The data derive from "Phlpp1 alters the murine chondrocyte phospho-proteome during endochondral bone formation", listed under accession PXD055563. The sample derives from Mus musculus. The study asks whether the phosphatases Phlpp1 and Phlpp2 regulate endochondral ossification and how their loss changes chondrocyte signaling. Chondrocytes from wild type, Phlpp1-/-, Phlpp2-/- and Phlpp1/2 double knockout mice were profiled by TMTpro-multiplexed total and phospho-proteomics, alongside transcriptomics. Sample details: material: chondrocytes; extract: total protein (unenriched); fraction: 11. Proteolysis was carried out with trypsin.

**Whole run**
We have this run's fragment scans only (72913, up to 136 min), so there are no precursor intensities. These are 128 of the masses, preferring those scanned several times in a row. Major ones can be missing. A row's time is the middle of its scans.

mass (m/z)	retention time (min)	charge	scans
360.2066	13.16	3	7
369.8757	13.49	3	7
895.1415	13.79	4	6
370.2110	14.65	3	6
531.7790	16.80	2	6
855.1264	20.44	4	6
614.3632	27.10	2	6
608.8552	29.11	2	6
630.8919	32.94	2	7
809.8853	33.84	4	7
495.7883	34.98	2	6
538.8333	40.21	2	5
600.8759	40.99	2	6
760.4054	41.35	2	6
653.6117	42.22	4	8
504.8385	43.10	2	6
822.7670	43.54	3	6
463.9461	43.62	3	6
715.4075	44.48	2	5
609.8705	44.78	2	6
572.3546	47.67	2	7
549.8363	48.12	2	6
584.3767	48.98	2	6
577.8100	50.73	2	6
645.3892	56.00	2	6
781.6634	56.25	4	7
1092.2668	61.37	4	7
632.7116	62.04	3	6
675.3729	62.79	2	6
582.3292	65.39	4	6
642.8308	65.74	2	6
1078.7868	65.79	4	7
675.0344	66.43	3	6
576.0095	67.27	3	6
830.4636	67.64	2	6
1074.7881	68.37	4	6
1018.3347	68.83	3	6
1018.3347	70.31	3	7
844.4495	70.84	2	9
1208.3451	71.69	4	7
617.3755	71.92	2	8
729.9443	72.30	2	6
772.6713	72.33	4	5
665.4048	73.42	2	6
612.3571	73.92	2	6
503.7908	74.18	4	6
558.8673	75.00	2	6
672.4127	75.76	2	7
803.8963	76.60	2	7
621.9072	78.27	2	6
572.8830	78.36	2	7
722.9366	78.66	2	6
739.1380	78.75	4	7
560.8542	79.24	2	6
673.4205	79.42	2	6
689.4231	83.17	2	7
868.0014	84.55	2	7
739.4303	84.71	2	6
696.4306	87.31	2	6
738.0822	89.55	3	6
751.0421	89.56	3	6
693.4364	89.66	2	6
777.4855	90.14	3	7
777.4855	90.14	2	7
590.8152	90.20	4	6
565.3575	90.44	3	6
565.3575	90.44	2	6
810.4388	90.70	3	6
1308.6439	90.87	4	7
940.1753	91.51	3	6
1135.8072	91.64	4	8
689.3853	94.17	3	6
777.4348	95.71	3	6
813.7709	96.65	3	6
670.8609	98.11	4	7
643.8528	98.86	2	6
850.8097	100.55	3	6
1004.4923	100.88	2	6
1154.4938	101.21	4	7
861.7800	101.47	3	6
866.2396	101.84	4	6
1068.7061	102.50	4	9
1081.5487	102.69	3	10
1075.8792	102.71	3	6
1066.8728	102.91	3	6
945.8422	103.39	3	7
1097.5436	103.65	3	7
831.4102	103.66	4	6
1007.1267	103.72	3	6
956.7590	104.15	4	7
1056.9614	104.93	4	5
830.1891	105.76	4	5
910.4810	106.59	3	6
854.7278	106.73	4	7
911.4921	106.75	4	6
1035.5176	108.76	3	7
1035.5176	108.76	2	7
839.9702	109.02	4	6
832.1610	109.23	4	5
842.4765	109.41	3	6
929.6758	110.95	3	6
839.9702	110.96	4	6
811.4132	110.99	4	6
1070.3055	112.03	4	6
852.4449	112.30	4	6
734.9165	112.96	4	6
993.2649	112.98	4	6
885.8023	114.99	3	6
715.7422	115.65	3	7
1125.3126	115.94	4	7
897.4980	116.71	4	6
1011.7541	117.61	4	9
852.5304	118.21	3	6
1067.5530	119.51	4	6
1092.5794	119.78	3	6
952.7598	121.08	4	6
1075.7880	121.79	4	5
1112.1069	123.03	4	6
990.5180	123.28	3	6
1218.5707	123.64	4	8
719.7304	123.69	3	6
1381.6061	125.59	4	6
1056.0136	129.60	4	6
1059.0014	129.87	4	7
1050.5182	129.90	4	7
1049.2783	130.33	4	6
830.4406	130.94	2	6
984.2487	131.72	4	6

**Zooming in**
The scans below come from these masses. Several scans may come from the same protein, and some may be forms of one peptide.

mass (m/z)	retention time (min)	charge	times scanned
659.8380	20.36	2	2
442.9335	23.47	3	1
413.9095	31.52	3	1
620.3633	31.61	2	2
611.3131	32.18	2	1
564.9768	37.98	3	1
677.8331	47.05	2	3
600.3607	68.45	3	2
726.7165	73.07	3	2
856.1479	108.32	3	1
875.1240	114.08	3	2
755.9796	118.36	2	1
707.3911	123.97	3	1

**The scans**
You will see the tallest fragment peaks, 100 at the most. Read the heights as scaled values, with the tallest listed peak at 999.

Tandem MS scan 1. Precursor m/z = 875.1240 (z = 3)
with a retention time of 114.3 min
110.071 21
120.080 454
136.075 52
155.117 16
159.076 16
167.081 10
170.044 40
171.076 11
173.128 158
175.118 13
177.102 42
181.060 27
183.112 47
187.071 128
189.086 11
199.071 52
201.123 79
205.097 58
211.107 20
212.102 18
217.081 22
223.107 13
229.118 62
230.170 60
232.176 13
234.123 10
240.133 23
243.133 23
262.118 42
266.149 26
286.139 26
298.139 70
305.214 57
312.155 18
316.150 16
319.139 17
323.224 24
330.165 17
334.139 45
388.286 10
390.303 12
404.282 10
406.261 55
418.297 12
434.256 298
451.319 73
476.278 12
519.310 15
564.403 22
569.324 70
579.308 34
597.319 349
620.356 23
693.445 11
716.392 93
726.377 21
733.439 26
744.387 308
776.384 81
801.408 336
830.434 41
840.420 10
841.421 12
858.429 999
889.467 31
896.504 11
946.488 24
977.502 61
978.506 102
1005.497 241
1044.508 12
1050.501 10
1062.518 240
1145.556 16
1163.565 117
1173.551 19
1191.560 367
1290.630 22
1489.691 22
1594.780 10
Peak annotations:
m/z 451.319: y1
m/z 564.403: y2
m/z 693.445: y3
m/z 476.278: b2
m/z 776.384: b5
m/z 889.467: b6
m/z 946.488: b7
m/z 830.434: y11-H2O^2+
m/z 136.075: immonium Y
m/z 305.214: tag ion
What it could be:
1) (tmtpro)-GNANDIGMDYDYALLELK(tmtpro) [probable, 90%]

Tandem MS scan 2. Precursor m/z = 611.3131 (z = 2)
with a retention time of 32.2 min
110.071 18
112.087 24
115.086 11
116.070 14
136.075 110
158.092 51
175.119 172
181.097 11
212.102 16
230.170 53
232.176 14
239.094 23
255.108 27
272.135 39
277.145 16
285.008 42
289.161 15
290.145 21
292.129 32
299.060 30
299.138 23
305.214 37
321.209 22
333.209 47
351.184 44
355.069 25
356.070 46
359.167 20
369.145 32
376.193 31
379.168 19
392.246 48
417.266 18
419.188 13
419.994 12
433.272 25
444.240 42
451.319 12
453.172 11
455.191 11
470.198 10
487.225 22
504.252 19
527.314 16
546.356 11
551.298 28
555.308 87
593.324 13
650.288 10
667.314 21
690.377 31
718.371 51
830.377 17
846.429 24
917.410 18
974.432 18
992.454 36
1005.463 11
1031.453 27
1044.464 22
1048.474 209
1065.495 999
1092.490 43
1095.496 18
Peak annotations:
m/z 175.119: y1
m/z 289.161: y2
m/z 376.193: y3
m/z 504.252: y4
m/z 667.314: y5
m/z 830.377: y6
m/z 392.246: b1
m/z 555.308: b2
m/z 718.371: b3
m/z 846.429: b4
m/z 158.092: y1-NH3
m/z 272.135: y2-NH3
m/z 359.167: y3-NH3
m/z 487.225: y4-NH3
m/z 650.288: y5-NH3
m/z 527.314: a2
m/z 690.377: a3
m/z 455.191: int. YYQ
m/z 112.087: immonium R-NH3
m/z 136.075: immonium Y
m/z 305.214: tag ion
What it could be:
1) (tmtpro)-SYYQSNR [secure, 99%]

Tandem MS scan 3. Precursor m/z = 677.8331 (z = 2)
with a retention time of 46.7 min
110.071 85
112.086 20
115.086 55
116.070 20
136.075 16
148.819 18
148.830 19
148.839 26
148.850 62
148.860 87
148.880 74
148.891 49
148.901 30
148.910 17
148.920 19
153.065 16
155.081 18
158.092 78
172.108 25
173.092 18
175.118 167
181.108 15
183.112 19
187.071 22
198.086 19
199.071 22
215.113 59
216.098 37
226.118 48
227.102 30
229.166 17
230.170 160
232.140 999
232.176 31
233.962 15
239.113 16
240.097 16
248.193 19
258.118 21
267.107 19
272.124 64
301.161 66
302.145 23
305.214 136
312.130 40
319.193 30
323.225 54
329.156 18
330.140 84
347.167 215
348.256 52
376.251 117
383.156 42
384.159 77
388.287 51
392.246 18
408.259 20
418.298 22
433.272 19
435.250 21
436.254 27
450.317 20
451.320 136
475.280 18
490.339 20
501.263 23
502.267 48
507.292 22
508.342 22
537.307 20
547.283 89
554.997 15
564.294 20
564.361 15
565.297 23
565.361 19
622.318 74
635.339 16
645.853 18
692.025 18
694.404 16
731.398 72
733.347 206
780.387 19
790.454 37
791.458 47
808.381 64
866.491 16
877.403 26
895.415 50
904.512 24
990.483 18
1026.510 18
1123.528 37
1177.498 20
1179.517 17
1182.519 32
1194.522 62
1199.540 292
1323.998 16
Peak annotations:
m/z 175.118: y1
m/z 347.167: y3
m/z 547.283: y5
m/z 733.347: y7
m/z 436.254: b1
m/z 565.297: b2
m/z 622.318: b3
m/z 808.381: b5
m/z 158.092: y1-NH3
m/z 329.156: y3-H2O
m/z 330.140: y3-NH3
m/z 990.483: b7-H2O
m/z 408.259: a1
m/z 537.307: a2
m/z 780.387: a5
m/z 112.086: immonium R-NH3
m/z 305.214: tag ion
What it could be:
1) (tmtpro)-MEGGEVTGDR [uncertain, 55%]
2) (tmtpro)-MEGGEVTDGR [uncertain, 40%]

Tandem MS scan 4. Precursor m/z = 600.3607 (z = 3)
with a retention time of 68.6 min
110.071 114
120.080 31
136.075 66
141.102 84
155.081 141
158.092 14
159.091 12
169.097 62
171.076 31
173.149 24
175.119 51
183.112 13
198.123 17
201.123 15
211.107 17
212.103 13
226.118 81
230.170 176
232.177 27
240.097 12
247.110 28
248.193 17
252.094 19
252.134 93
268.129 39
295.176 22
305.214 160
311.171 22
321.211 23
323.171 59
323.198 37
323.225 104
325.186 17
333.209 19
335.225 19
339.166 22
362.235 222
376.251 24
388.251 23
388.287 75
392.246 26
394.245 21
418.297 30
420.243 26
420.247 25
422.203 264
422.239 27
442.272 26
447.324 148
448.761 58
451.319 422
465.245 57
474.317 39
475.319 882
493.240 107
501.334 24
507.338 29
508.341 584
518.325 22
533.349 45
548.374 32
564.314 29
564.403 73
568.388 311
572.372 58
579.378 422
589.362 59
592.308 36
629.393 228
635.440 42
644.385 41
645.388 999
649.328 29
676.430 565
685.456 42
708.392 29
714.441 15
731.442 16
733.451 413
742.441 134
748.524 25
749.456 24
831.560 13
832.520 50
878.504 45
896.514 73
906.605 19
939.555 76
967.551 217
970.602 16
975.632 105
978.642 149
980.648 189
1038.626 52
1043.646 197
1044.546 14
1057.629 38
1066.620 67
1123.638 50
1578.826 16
Peak annotations:
m/z 451.319: y1
m/z 508.341: y2
m/z 579.378: y3
m/z 676.430: y4
m/z 733.451: y5
m/z 832.520: y6
m/z 1057.629: y9
m/z 362.235: b1
m/z 475.319: b2
m/z 645.388: b4
m/z 742.441: b5
m/z 896.514: b7
m/z 967.551: b8
m/z 1066.620: b9
m/z 1123.638: b10
m/z 878.504: b7-H2O
m/z 447.324: a2
m/z 714.441: a5
m/z 939.555: a8
m/z 1038.626: a9
m/z 141.102: int. PA-CO
m/z 155.081: int. GP
m/z 169.097: int. PA
m/z 171.076: int. P(ox)G
m/z 226.118: int. PGA
m/z 252.134: int. GPP
m/z 268.129: int. P(ox)GP
m/z 323.171: int. PPGA
m/z 325.186: int. PGAV
m/z 422.203: int. P(ox)GPPG
m/z 422.239: int. PPGAV
m/z 493.240: int. P(ox)GPPGA
m/z 305.214: tag ion
What it could be:
1) (tmtpro)-GLP(ox)GPPGAVGPAGK(tmtpro) [uncertain, 50%]

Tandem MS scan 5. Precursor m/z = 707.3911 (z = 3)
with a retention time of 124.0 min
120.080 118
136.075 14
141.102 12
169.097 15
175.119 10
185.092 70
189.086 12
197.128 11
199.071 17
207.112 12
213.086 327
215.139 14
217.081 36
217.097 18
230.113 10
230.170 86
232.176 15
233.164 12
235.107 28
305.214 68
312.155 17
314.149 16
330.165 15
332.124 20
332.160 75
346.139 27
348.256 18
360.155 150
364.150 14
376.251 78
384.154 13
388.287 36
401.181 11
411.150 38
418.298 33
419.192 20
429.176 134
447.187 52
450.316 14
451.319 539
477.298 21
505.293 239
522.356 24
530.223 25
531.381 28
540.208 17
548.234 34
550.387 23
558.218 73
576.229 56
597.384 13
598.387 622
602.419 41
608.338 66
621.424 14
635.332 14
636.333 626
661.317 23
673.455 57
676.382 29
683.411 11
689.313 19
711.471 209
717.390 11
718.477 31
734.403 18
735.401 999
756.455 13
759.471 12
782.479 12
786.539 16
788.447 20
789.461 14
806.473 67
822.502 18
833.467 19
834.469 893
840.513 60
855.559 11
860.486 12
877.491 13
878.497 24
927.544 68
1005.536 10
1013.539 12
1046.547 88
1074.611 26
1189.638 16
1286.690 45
Peak annotations:
m/z 451.319: y1
m/z 598.387: y2
m/z 711.471: y3
m/z 840.513: y4
m/z 927.544: y5
m/z 1074.611: y6
m/z 1189.638: y7
m/z 1286.690: y8
m/z 376.251: b1
m/z 505.293: b2
m/z 636.333: b3
m/z 735.401: b4
m/z 834.469: b5
m/z 1046.547: b7
m/z 822.502: y4-H2O
m/z 635.332: y8-NH3^2+
m/z 734.403: y10-NH3^2+
m/z 717.390: b4-H2O
m/z 348.256: a1
m/z 477.298: a2
m/z 608.338: a3
m/z 806.473: a5
m/z 185.092: int. PD-CO
m/z 189.086: int. SE-CO
m/z 197.128: int. VP
m/z 199.071: int. SE-H2O
m/z 207.112: int. FS-CO
m/z 213.086: int. PD
m/z 217.081: int. SE
m/z 217.097: int. FS-H2O
m/z 235.107: int. FS
m/z 312.155: int. VPD
m/z 330.165: int. SEL
m/z 346.139: int. FSE-H2O
m/z 360.155: int. EMV
m/z 364.150: int. FSE
m/z 447.187: int. PDFS
m/z 576.229: int. PDFSE
m/z 689.313: int. PDFSEL
m/z 120.080: immonium F
m/z 305.214: tag ion
What it could be:
1) (tmtpro)-AEMVVPDFSELFK(tmtpro) [secure, 99%]

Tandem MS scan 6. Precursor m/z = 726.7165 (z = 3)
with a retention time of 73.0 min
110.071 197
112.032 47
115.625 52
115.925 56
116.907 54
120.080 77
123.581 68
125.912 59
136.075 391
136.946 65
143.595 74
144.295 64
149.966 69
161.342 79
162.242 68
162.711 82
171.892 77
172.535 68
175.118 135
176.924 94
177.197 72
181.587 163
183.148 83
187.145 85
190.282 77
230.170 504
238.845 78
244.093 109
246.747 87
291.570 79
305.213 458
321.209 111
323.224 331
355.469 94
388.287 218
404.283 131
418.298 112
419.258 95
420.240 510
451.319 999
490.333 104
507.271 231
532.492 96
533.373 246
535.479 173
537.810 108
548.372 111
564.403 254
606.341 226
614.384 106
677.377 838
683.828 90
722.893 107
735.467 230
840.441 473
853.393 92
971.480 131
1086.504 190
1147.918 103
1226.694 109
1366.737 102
Peak annotations:
m/z 451.319: y1
m/z 564.403: y2
m/z 735.467: y4
m/z 420.240: b1
m/z 507.271: b2
m/z 606.341: b3
m/z 677.377: b4
m/z 840.441: b5
m/z 971.480: b6
m/z 1086.504: b7
m/z 537.810: y7-H2O^2+
m/z 244.093: int. DQ
m/z 136.075: immonium Y
m/z 305.213: tag ion
What it could be:
1) (tmtpro)-N(deam)SVAYMDQQTGNLK(tmtpro) [secure, 99%]

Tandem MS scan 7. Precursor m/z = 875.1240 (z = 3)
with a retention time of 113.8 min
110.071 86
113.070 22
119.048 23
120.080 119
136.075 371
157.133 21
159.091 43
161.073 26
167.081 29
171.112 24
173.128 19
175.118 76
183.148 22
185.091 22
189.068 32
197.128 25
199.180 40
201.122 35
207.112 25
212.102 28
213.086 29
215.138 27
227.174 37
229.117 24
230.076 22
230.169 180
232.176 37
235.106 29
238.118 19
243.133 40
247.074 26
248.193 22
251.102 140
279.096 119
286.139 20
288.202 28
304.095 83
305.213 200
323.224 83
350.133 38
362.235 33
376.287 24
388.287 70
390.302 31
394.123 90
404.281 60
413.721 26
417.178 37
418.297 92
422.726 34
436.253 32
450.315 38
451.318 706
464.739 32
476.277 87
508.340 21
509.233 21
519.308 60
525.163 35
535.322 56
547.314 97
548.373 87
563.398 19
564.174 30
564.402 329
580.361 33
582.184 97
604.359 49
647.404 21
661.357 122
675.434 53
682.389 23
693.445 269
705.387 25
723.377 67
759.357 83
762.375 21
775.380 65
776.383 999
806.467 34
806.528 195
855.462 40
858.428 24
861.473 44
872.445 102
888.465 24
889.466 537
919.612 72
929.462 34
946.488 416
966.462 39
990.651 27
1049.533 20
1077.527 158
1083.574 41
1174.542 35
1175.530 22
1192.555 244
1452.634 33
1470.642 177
The same precursor as scan 1 and at about the same time. Shared peaks include scan 1's b2, b5, b6, b7, y1, y2 and y3.
Peak annotations:
m/z 451.318: y1
m/z 564.402: y2
m/z 693.445: y3
m/z 806.528: y4
m/z 919.612: y5
m/z 990.651: y6
m/z 362.235: b1
m/z 476.277: b2
m/z 547.314: b3
m/z 661.357: b4
m/z 776.383: b5
m/z 889.466: b6
m/z 946.488: b7
m/z 1077.527: b8
m/z 1192.555: b9
m/z 1470.642: b11
m/z 675.434: y3-H2O
m/z 759.357: b5-NH3
m/z 872.445: b6-NH3
m/z 929.462: b7-NH3
m/z 1174.542: b9-H2O
m/z 1175.530: b9-NH3
m/z 1452.634: b11-H2O
m/z 861.473: a6
m/z 1049.533: a8
m/z 161.073: int. GM-CO
m/z 171.112: int. IG
m/z 189.068: int. GM
m/z 199.180: int. LL-CO
m/z 201.122: int. DI-CO
m/z 207.112: int. YA-CO
m/z 215.138: int. LE-CO
m/z 227.174: int. LL
m/z 229.117: int. DI
m/z 230.076: int. ND
m/z 235.106: int. YA
m/z 243.133: int. LE
m/z 247.074: int. MD
m/z 251.102: int. DY-CO
m/z 279.096: int. DY
m/z 286.139: int. DIG
m/z 304.095: int. GMD
m/z 350.133: int. DYA
m/z 394.123: int. DYD
m/z 417.178: int. DIGM
m/z 525.163: int. MDYD
m/z 136.075: immonium Y
m/z 305.213: tag ion
What it could be:
1) (tmtpro)-GNANDIGMDYDYALLELK(tmtpro) [secure, 99%]

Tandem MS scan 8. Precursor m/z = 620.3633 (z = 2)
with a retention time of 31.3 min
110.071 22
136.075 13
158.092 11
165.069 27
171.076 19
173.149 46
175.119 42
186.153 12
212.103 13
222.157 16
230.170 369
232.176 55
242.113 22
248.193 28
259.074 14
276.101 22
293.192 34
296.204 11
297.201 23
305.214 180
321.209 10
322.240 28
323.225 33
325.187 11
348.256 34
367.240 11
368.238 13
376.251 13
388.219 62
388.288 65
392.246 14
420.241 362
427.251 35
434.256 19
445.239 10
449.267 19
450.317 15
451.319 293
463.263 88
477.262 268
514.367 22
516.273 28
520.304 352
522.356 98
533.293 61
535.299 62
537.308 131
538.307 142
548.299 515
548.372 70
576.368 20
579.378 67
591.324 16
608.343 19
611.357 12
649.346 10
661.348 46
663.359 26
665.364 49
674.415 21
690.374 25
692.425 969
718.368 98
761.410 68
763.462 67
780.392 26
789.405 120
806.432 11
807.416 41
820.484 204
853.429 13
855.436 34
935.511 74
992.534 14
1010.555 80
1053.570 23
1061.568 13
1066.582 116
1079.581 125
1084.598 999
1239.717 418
Peak annotations:
m/z 451.319: y1
m/z 522.356: y2
m/z 579.378: y3
m/z 692.425: y4
m/z 763.462: y5
m/z 820.484: y6
m/z 420.241: b1
m/z 477.262: b2
m/z 548.299: b3
m/z 661.348: b4
m/z 718.368: b5
m/z 789.405: b6
m/z 674.415: y4-H2O
m/z 392.246: a1
m/z 449.267: a2
m/z 520.304: a3
m/z 690.374: a5
m/z 761.410: a6
m/z 611.357: precursor-H2O^2+
m/z 1239.717: precursor
m/z 171.076: int. P(ox)G
m/z 242.113: int. GAP(ox)
m/z 305.214: tag ion
What it could be:
1) (tmtpro)-DGAP(ox)GAK(tmtpro) [probable, 90%]

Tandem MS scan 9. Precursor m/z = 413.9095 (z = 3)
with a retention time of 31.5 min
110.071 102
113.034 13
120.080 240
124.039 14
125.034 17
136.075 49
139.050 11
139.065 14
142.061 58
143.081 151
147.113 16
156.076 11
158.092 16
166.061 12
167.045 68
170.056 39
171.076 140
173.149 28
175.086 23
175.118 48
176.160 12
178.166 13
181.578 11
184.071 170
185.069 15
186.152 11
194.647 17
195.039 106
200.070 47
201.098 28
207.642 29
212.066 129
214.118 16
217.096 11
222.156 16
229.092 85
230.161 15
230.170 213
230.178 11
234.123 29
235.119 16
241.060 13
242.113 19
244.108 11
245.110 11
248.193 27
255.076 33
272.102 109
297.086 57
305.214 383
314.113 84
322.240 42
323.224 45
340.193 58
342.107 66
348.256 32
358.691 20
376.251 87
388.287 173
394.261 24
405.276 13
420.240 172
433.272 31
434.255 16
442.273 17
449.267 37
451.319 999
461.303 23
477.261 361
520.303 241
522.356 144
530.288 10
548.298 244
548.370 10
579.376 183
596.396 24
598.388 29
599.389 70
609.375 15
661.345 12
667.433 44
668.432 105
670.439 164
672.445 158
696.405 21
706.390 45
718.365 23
Same neutral mass as scan 8, at another charge and at about the same time. Shared peaks include scan 8's b1, b2, b3, b4, b5, y1, y2 and y3.
Peak annotations:
m/z 451.319: y1
m/z 522.356: y2
m/z 579.376: y3
m/z 420.240: b1
m/z 477.261: b2
m/z 548.298: b3
m/z 661.345: b4
m/z 718.365: b5
m/z 530.288: b3-H2O
m/z 449.267: a2
m/z 520.303: a3
m/z 242.113: int. GAP(ox)
m/z 305.214: tag ion
What it could be:
1) (tmtpro)-DGAP(ox)GAK(tmtpro) [probable, 90%]

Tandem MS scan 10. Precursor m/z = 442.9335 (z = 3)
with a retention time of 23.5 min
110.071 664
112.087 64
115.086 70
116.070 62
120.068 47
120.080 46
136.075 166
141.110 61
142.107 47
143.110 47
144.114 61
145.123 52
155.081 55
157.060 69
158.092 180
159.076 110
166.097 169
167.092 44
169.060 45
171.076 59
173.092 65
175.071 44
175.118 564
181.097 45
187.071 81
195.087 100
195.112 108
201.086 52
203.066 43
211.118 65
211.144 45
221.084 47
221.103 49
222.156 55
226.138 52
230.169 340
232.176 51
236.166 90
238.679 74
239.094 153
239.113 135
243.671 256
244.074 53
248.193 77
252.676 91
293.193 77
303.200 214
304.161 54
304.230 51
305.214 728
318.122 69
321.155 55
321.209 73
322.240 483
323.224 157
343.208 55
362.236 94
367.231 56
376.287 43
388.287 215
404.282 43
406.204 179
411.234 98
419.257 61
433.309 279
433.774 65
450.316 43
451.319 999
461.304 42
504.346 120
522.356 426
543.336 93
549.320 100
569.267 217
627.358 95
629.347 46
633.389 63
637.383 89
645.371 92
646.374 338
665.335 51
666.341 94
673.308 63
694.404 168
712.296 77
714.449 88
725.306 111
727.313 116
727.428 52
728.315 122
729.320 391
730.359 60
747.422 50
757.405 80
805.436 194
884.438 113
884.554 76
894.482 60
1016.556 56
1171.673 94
Peak annotations:
m/z 451.319: y1
m/z 522.356: y2
m/z 637.383: y3
m/z 694.404: y4
m/z 894.482: y6
m/z 433.309: b1
m/z 504.346: b2
m/z 252.676: b2^2+
m/z 633.389: b3
m/z 805.436: b5
m/z 243.671: b2-H2O^2+
m/z 305.214: tag ion
What it could be:
1) (tmtpro)-KAEGDAK(tmtpro) [uncertain, 60%]
2) K(tmtpro)AEGDAK(tmtpro) [outside chance, 30%]

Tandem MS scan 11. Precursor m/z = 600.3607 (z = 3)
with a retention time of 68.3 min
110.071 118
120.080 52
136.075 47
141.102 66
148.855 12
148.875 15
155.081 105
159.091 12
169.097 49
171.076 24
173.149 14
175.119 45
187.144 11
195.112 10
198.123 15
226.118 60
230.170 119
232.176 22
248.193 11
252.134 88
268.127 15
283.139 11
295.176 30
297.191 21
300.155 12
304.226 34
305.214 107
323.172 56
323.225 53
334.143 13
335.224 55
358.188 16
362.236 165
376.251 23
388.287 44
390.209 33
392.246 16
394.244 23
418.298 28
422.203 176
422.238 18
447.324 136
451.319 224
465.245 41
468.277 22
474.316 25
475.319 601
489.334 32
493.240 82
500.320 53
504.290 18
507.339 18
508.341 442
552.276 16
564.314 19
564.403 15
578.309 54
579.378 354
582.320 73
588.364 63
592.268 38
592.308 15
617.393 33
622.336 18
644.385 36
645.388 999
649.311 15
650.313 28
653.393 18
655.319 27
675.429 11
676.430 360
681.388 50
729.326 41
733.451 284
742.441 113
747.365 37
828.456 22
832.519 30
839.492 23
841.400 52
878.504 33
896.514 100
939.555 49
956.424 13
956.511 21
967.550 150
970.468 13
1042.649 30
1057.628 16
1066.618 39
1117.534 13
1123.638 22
Peak annotations:
m/z 451.319: y1
m/z 508.341: y2
m/z 579.378: y3
m/z 676.430: y4
m/z 733.451: y5
m/z 832.519: y6
m/z 1057.628: y9
m/z 362.236: b1
m/z 475.319: b2
m/z 588.364: b3
m/z 645.388: b4
m/z 742.441: b5
m/z 839.492: b6
m/z 896.514: b7
m/z 967.550: b8
m/z 1066.618: b9
m/z 1123.638: b10
m/z 878.504: b7-H2O
m/z 447.324: a2
m/z 617.393: a4
m/z 939.555: a8
m/z 141.102: int. PA-CO
m/z 155.081: int. GP
m/z 169.097: int. PA
m/z 171.076: int. P(ox)G
m/z 195.112: int. PP
m/z 226.118: int. PGA
m/z 252.134: int. GPP
m/z 268.127: int. P(ox)GP
m/z 283.139: int. GPAG
m/z 323.172: int. PPGA
m/z 422.203: int. P(ox)GPPG
m/z 422.238: int. PPGAV
m/z 493.240: int. P(ox)GPPGA
m/z 305.214: tag ion
What it could be:
1) (tmtpro)-GLP(ox)GPPGAVGPAGK(tmtpro) [probable, 90%]

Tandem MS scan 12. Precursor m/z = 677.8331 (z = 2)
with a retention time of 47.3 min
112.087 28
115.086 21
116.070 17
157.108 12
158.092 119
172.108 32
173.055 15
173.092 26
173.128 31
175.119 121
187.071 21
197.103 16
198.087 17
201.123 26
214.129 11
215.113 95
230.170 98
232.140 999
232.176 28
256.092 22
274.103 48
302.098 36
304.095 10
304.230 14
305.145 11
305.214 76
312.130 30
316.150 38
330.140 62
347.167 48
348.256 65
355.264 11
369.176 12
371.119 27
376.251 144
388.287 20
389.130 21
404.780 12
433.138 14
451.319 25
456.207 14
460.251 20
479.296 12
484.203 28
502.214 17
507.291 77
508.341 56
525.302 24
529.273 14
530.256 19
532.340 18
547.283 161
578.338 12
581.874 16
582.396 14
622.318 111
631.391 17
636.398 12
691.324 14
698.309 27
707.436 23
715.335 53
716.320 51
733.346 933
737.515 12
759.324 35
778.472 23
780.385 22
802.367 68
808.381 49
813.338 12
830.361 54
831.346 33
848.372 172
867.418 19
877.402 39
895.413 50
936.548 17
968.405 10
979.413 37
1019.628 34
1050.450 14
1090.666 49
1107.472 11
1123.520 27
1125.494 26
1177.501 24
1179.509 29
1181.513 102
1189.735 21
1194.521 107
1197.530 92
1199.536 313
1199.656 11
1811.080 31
Peak annotations:
m/z 175.119: y1
m/z 232.140: y2
m/z 347.167: y3
m/z 547.283: y5
m/z 733.346: y7
m/z 622.318: b3
m/z 808.381: b5
m/z 1123.520: b8
m/z 157.108: y1-H2O
m/z 158.092: y1-NH3
m/z 214.129: y2-H2O
m/z 215.113: y2-NH3
m/z 330.140: y3-NH3
m/z 529.273: y5-H2O
m/z 530.256: y5-NH3
m/z 715.335: y7-H2O
m/z 716.320: y7-NH3
m/z 780.385: a5
m/z 173.055: int. DG
m/z 173.128: int. VT-CO
m/z 187.071: int. EG
m/z 201.123: int. VT
m/z 256.092: int. TDG-H2O
m/z 274.103: int. TDG
m/z 316.150: int. VTD
m/z 112.087: immonium R-NH3
m/z 305.214: tag ion
What it could be:
1) (tmtpro)-MEGGEVTDGR [uncertain, 60%]
2) (tmtpro)-MEGGEVTGDR [outside chance, 10%]

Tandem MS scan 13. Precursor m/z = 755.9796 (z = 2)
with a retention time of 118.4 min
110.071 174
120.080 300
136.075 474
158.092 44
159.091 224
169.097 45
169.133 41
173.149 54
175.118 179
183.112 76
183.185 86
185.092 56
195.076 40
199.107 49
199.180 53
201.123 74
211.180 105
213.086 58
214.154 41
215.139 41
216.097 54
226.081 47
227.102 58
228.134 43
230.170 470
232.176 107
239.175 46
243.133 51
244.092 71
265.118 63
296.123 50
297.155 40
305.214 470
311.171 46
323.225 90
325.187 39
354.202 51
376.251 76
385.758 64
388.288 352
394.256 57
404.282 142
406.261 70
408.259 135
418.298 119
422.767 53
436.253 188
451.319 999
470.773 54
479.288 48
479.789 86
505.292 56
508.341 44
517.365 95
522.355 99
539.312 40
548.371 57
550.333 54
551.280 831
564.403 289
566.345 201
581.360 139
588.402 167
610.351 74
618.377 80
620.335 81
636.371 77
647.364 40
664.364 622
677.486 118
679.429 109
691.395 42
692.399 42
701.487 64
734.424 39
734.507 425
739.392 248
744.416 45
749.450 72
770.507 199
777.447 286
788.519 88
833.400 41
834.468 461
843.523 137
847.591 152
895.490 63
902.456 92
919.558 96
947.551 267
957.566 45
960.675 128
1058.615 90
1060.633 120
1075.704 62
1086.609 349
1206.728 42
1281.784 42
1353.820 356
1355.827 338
Peak annotations:
m/z 451.319: y1
m/z 564.403: y2
m/z 677.486: y3
m/z 734.507: y4
m/z 847.591: y5
m/z 960.675: y6
m/z 1075.704: y7
m/z 436.253: b1
m/z 551.280: b2
m/z 664.364: b3
m/z 777.447: b4
m/z 834.468: b5
m/z 947.551: b6
m/z 1060.633: b7
m/z 408.259: a1
m/z 636.371: a3
m/z 749.450: a4
m/z 919.558: a6
m/z 305.214: tag ion
What it could be:
1) (tmtpro)-MDLIGLLK(tmtpro) [secure, 99%]

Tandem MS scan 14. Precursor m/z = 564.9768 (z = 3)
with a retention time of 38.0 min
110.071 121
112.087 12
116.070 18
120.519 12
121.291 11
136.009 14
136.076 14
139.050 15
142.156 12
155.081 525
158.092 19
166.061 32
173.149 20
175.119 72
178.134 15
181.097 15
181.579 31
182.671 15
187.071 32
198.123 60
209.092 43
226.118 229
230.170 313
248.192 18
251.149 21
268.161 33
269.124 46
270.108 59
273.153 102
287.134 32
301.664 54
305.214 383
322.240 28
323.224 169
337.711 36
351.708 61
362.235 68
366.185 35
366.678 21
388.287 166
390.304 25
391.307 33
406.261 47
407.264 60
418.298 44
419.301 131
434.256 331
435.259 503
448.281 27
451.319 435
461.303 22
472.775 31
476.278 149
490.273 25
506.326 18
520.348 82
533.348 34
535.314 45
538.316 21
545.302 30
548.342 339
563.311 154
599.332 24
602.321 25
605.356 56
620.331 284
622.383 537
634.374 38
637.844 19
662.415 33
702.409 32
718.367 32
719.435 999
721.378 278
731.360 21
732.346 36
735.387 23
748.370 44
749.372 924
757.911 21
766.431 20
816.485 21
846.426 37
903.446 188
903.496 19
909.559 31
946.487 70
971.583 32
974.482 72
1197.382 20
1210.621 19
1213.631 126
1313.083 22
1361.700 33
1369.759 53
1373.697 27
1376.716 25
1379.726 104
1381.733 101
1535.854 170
Peak annotations:
m/z 451.319: y1
m/z 622.383: y3
m/z 719.435: y4
m/z 472.775: y7^2+
m/z 362.235: b1
m/z 476.278: b2
m/z 563.311: b3
m/z 620.331: b4
m/z 749.372: b5
m/z 846.426: b6
m/z 903.446: b7
m/z 974.482: b8
m/z 605.356: y3-NH3
m/z 702.409: y4-NH3
m/z 351.708: y4-NH3^2+
m/z 545.302: b3-H2O
m/z 602.321: b4-H2O
m/z 731.360: b5-H2O
m/z 732.346: b5-NH3
m/z 448.281: a2
m/z 535.314: a3
m/z 721.378: a5
m/z 946.487: a8
m/z 155.081: int. PG
m/z 187.071: int. GE
m/z 226.118: int. PGA
m/z 269.124: int. PGN
m/z 305.214: tag ion
What it could be:
1) (tmtpro)-GNSGEPGAPGNK(tmtpro) [secure, 99%]

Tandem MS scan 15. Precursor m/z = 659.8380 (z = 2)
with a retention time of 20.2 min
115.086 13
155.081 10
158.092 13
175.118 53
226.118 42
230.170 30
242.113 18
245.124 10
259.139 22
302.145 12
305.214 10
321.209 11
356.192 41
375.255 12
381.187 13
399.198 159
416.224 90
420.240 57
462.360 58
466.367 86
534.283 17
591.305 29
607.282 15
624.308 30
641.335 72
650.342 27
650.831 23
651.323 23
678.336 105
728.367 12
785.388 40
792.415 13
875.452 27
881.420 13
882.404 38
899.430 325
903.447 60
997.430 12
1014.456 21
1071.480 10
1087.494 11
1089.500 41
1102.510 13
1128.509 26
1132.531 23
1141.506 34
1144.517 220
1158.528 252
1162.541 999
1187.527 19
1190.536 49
Peak annotations:
m/z 175.118: y1
m/z 416.224: y4
m/z 641.335: y6
m/z 728.367: y7
m/z 785.388: y8
m/z 899.430: y9
m/z 420.240: b1
m/z 534.283: b2
m/z 591.305: b3
m/z 678.336: b4
m/z 903.447: b6
m/z 158.092: y1-NH3
m/z 245.124: y2-NH3
m/z 302.145: y3-NH3
m/z 399.198: y4-NH3
m/z 624.308: y6-NH3
m/z 881.420: y9-H2O
m/z 882.404: y9-NH3
m/z 650.342: a4
m/z 875.452: a6
m/z 650.831: precursor-H2O^2+
m/z 651.323: precursor-NH3^2+
m/z 242.113: int. GSP
m/z 305.214: tag ion
What it could be:
1) (tmtpro)-DNGSPQPGSR [secure, 99%]

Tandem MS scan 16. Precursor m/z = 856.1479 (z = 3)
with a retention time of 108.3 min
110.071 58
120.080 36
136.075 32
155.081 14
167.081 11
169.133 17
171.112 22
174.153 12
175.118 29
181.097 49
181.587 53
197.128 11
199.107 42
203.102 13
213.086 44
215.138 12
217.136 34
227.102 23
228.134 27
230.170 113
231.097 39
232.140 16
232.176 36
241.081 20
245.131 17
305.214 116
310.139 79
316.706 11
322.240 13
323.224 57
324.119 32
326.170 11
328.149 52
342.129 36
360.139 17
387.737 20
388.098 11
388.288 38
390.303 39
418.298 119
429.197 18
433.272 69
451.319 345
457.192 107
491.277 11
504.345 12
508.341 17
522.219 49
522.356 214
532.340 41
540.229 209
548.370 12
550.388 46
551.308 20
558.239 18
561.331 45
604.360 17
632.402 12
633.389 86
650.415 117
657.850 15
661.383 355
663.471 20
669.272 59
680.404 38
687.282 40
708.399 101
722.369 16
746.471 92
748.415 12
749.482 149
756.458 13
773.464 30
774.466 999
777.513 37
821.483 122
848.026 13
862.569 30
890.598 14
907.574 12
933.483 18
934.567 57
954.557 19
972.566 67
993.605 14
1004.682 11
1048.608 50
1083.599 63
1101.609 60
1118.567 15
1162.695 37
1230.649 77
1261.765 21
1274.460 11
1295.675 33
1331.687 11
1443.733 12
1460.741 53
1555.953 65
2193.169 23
Peak annotations:
m/z 451.319: y1
m/z 522.356: y2
m/z 650.415: y3
m/z 749.482: y4
m/z 862.569: y5
m/z 993.605: y6
m/z 418.298: b1
m/z 532.340: b2
m/z 661.383: b3
m/z 774.466: b4
m/z 972.566: b6
m/z 1101.609: b7
m/z 1230.649: b8
m/z 1331.687: b9
m/z 1460.741: b10
m/z 632.402: y3-H2O
m/z 756.458: b4-H2O
m/z 954.557: b6-H2O
m/z 1083.599: b7-H2O
m/z 390.303: a1
m/z 504.345: a2
m/z 633.389: a3
m/z 746.471: a4
m/z 171.112: int. PT-CO
m/z 181.097: int. PT-H2O
m/z 199.107: int. PT
m/z 203.102: int. TE-CO
m/z 213.086: int. TE-H2O
m/z 217.136: int. IM-CO
m/z 228.134: int. VQ
m/z 231.097: int. TE
m/z 245.131: int. IM
m/z 310.139: int. PTE-H2O
m/z 328.149: int. PTE
m/z 342.129: int. TEE-H2O
m/z 360.139: int. TEE
m/z 457.192: int. PTEE
m/z 558.239: int. PTEET
m/z 687.282: int. PTEETE
m/z 305.214: tag ion
What it could be:
1) (tmtpro)-INELPTEETEIMIVQAK(tmtpro) [secure, 99%]

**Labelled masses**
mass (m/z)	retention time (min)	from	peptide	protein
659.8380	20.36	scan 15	(tmtpro)-DNGSPQPGSR	Atp13a1
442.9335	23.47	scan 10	(tmtpro)-KAEGDAK(tmtpro) (site uncertain)	Hmgn2
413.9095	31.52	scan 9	(tmtpro)-DGAP(ox)GAK(tmtpro)	Col1a1
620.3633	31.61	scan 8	(tmtpro)-DGAP(ox)GAK(tmtpro)	Col1a1
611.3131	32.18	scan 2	(tmtpro)-SYYQSNR	Atp13a1
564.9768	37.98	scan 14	(tmtpro)-GNSGEPGAPGNK(tmtpro)	Col1a1
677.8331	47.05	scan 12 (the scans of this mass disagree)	(tmtpro)-MEGGEVTDGR (uncertain)	-
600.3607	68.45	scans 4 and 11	(tmtpro)-GLP(ox)GPPGAVGPAGK(tmtpro)	Col1a1
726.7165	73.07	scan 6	(tmtpro)-N(deam)SVAYMDQQTGNLK(tmtpro)	Col1a1
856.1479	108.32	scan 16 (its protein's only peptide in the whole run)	(tmtpro)-INELPTEETEIMIVQAK(tmtpro)	Brd4 (rests on one peptide)
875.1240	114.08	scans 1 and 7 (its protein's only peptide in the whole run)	(tmtpro)-GNANDIGMDYDYALLELK(tmtpro)	Prss23 (rests on one peptide)
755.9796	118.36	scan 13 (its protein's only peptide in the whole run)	(tmtpro)-MDLIGLLK(tmtpro)	Agpat4 (rests on one peptide)
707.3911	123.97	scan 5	(tmtpro)-AEMVVPDFSELFK(tmtpro)	Atp13a1

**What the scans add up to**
- Scans 2, 5 and 15: 3 peptides of Endoplasmic reticulum transmembrane helix translocase (Atp13a1, Q9EPE9). These scans cover residues 19-28, 198-204 and 224-236 of its 1200 residues.
- Scans 6, 8, 9, 11 and 14: 4 peptides of Collagen alpha-1(I) chain (Col1a1, P11087). These scans cover residues 420-431, 588-601, 1016-1022 and 1361-1374 of its 1453 residues. Scan 4 may belong here too.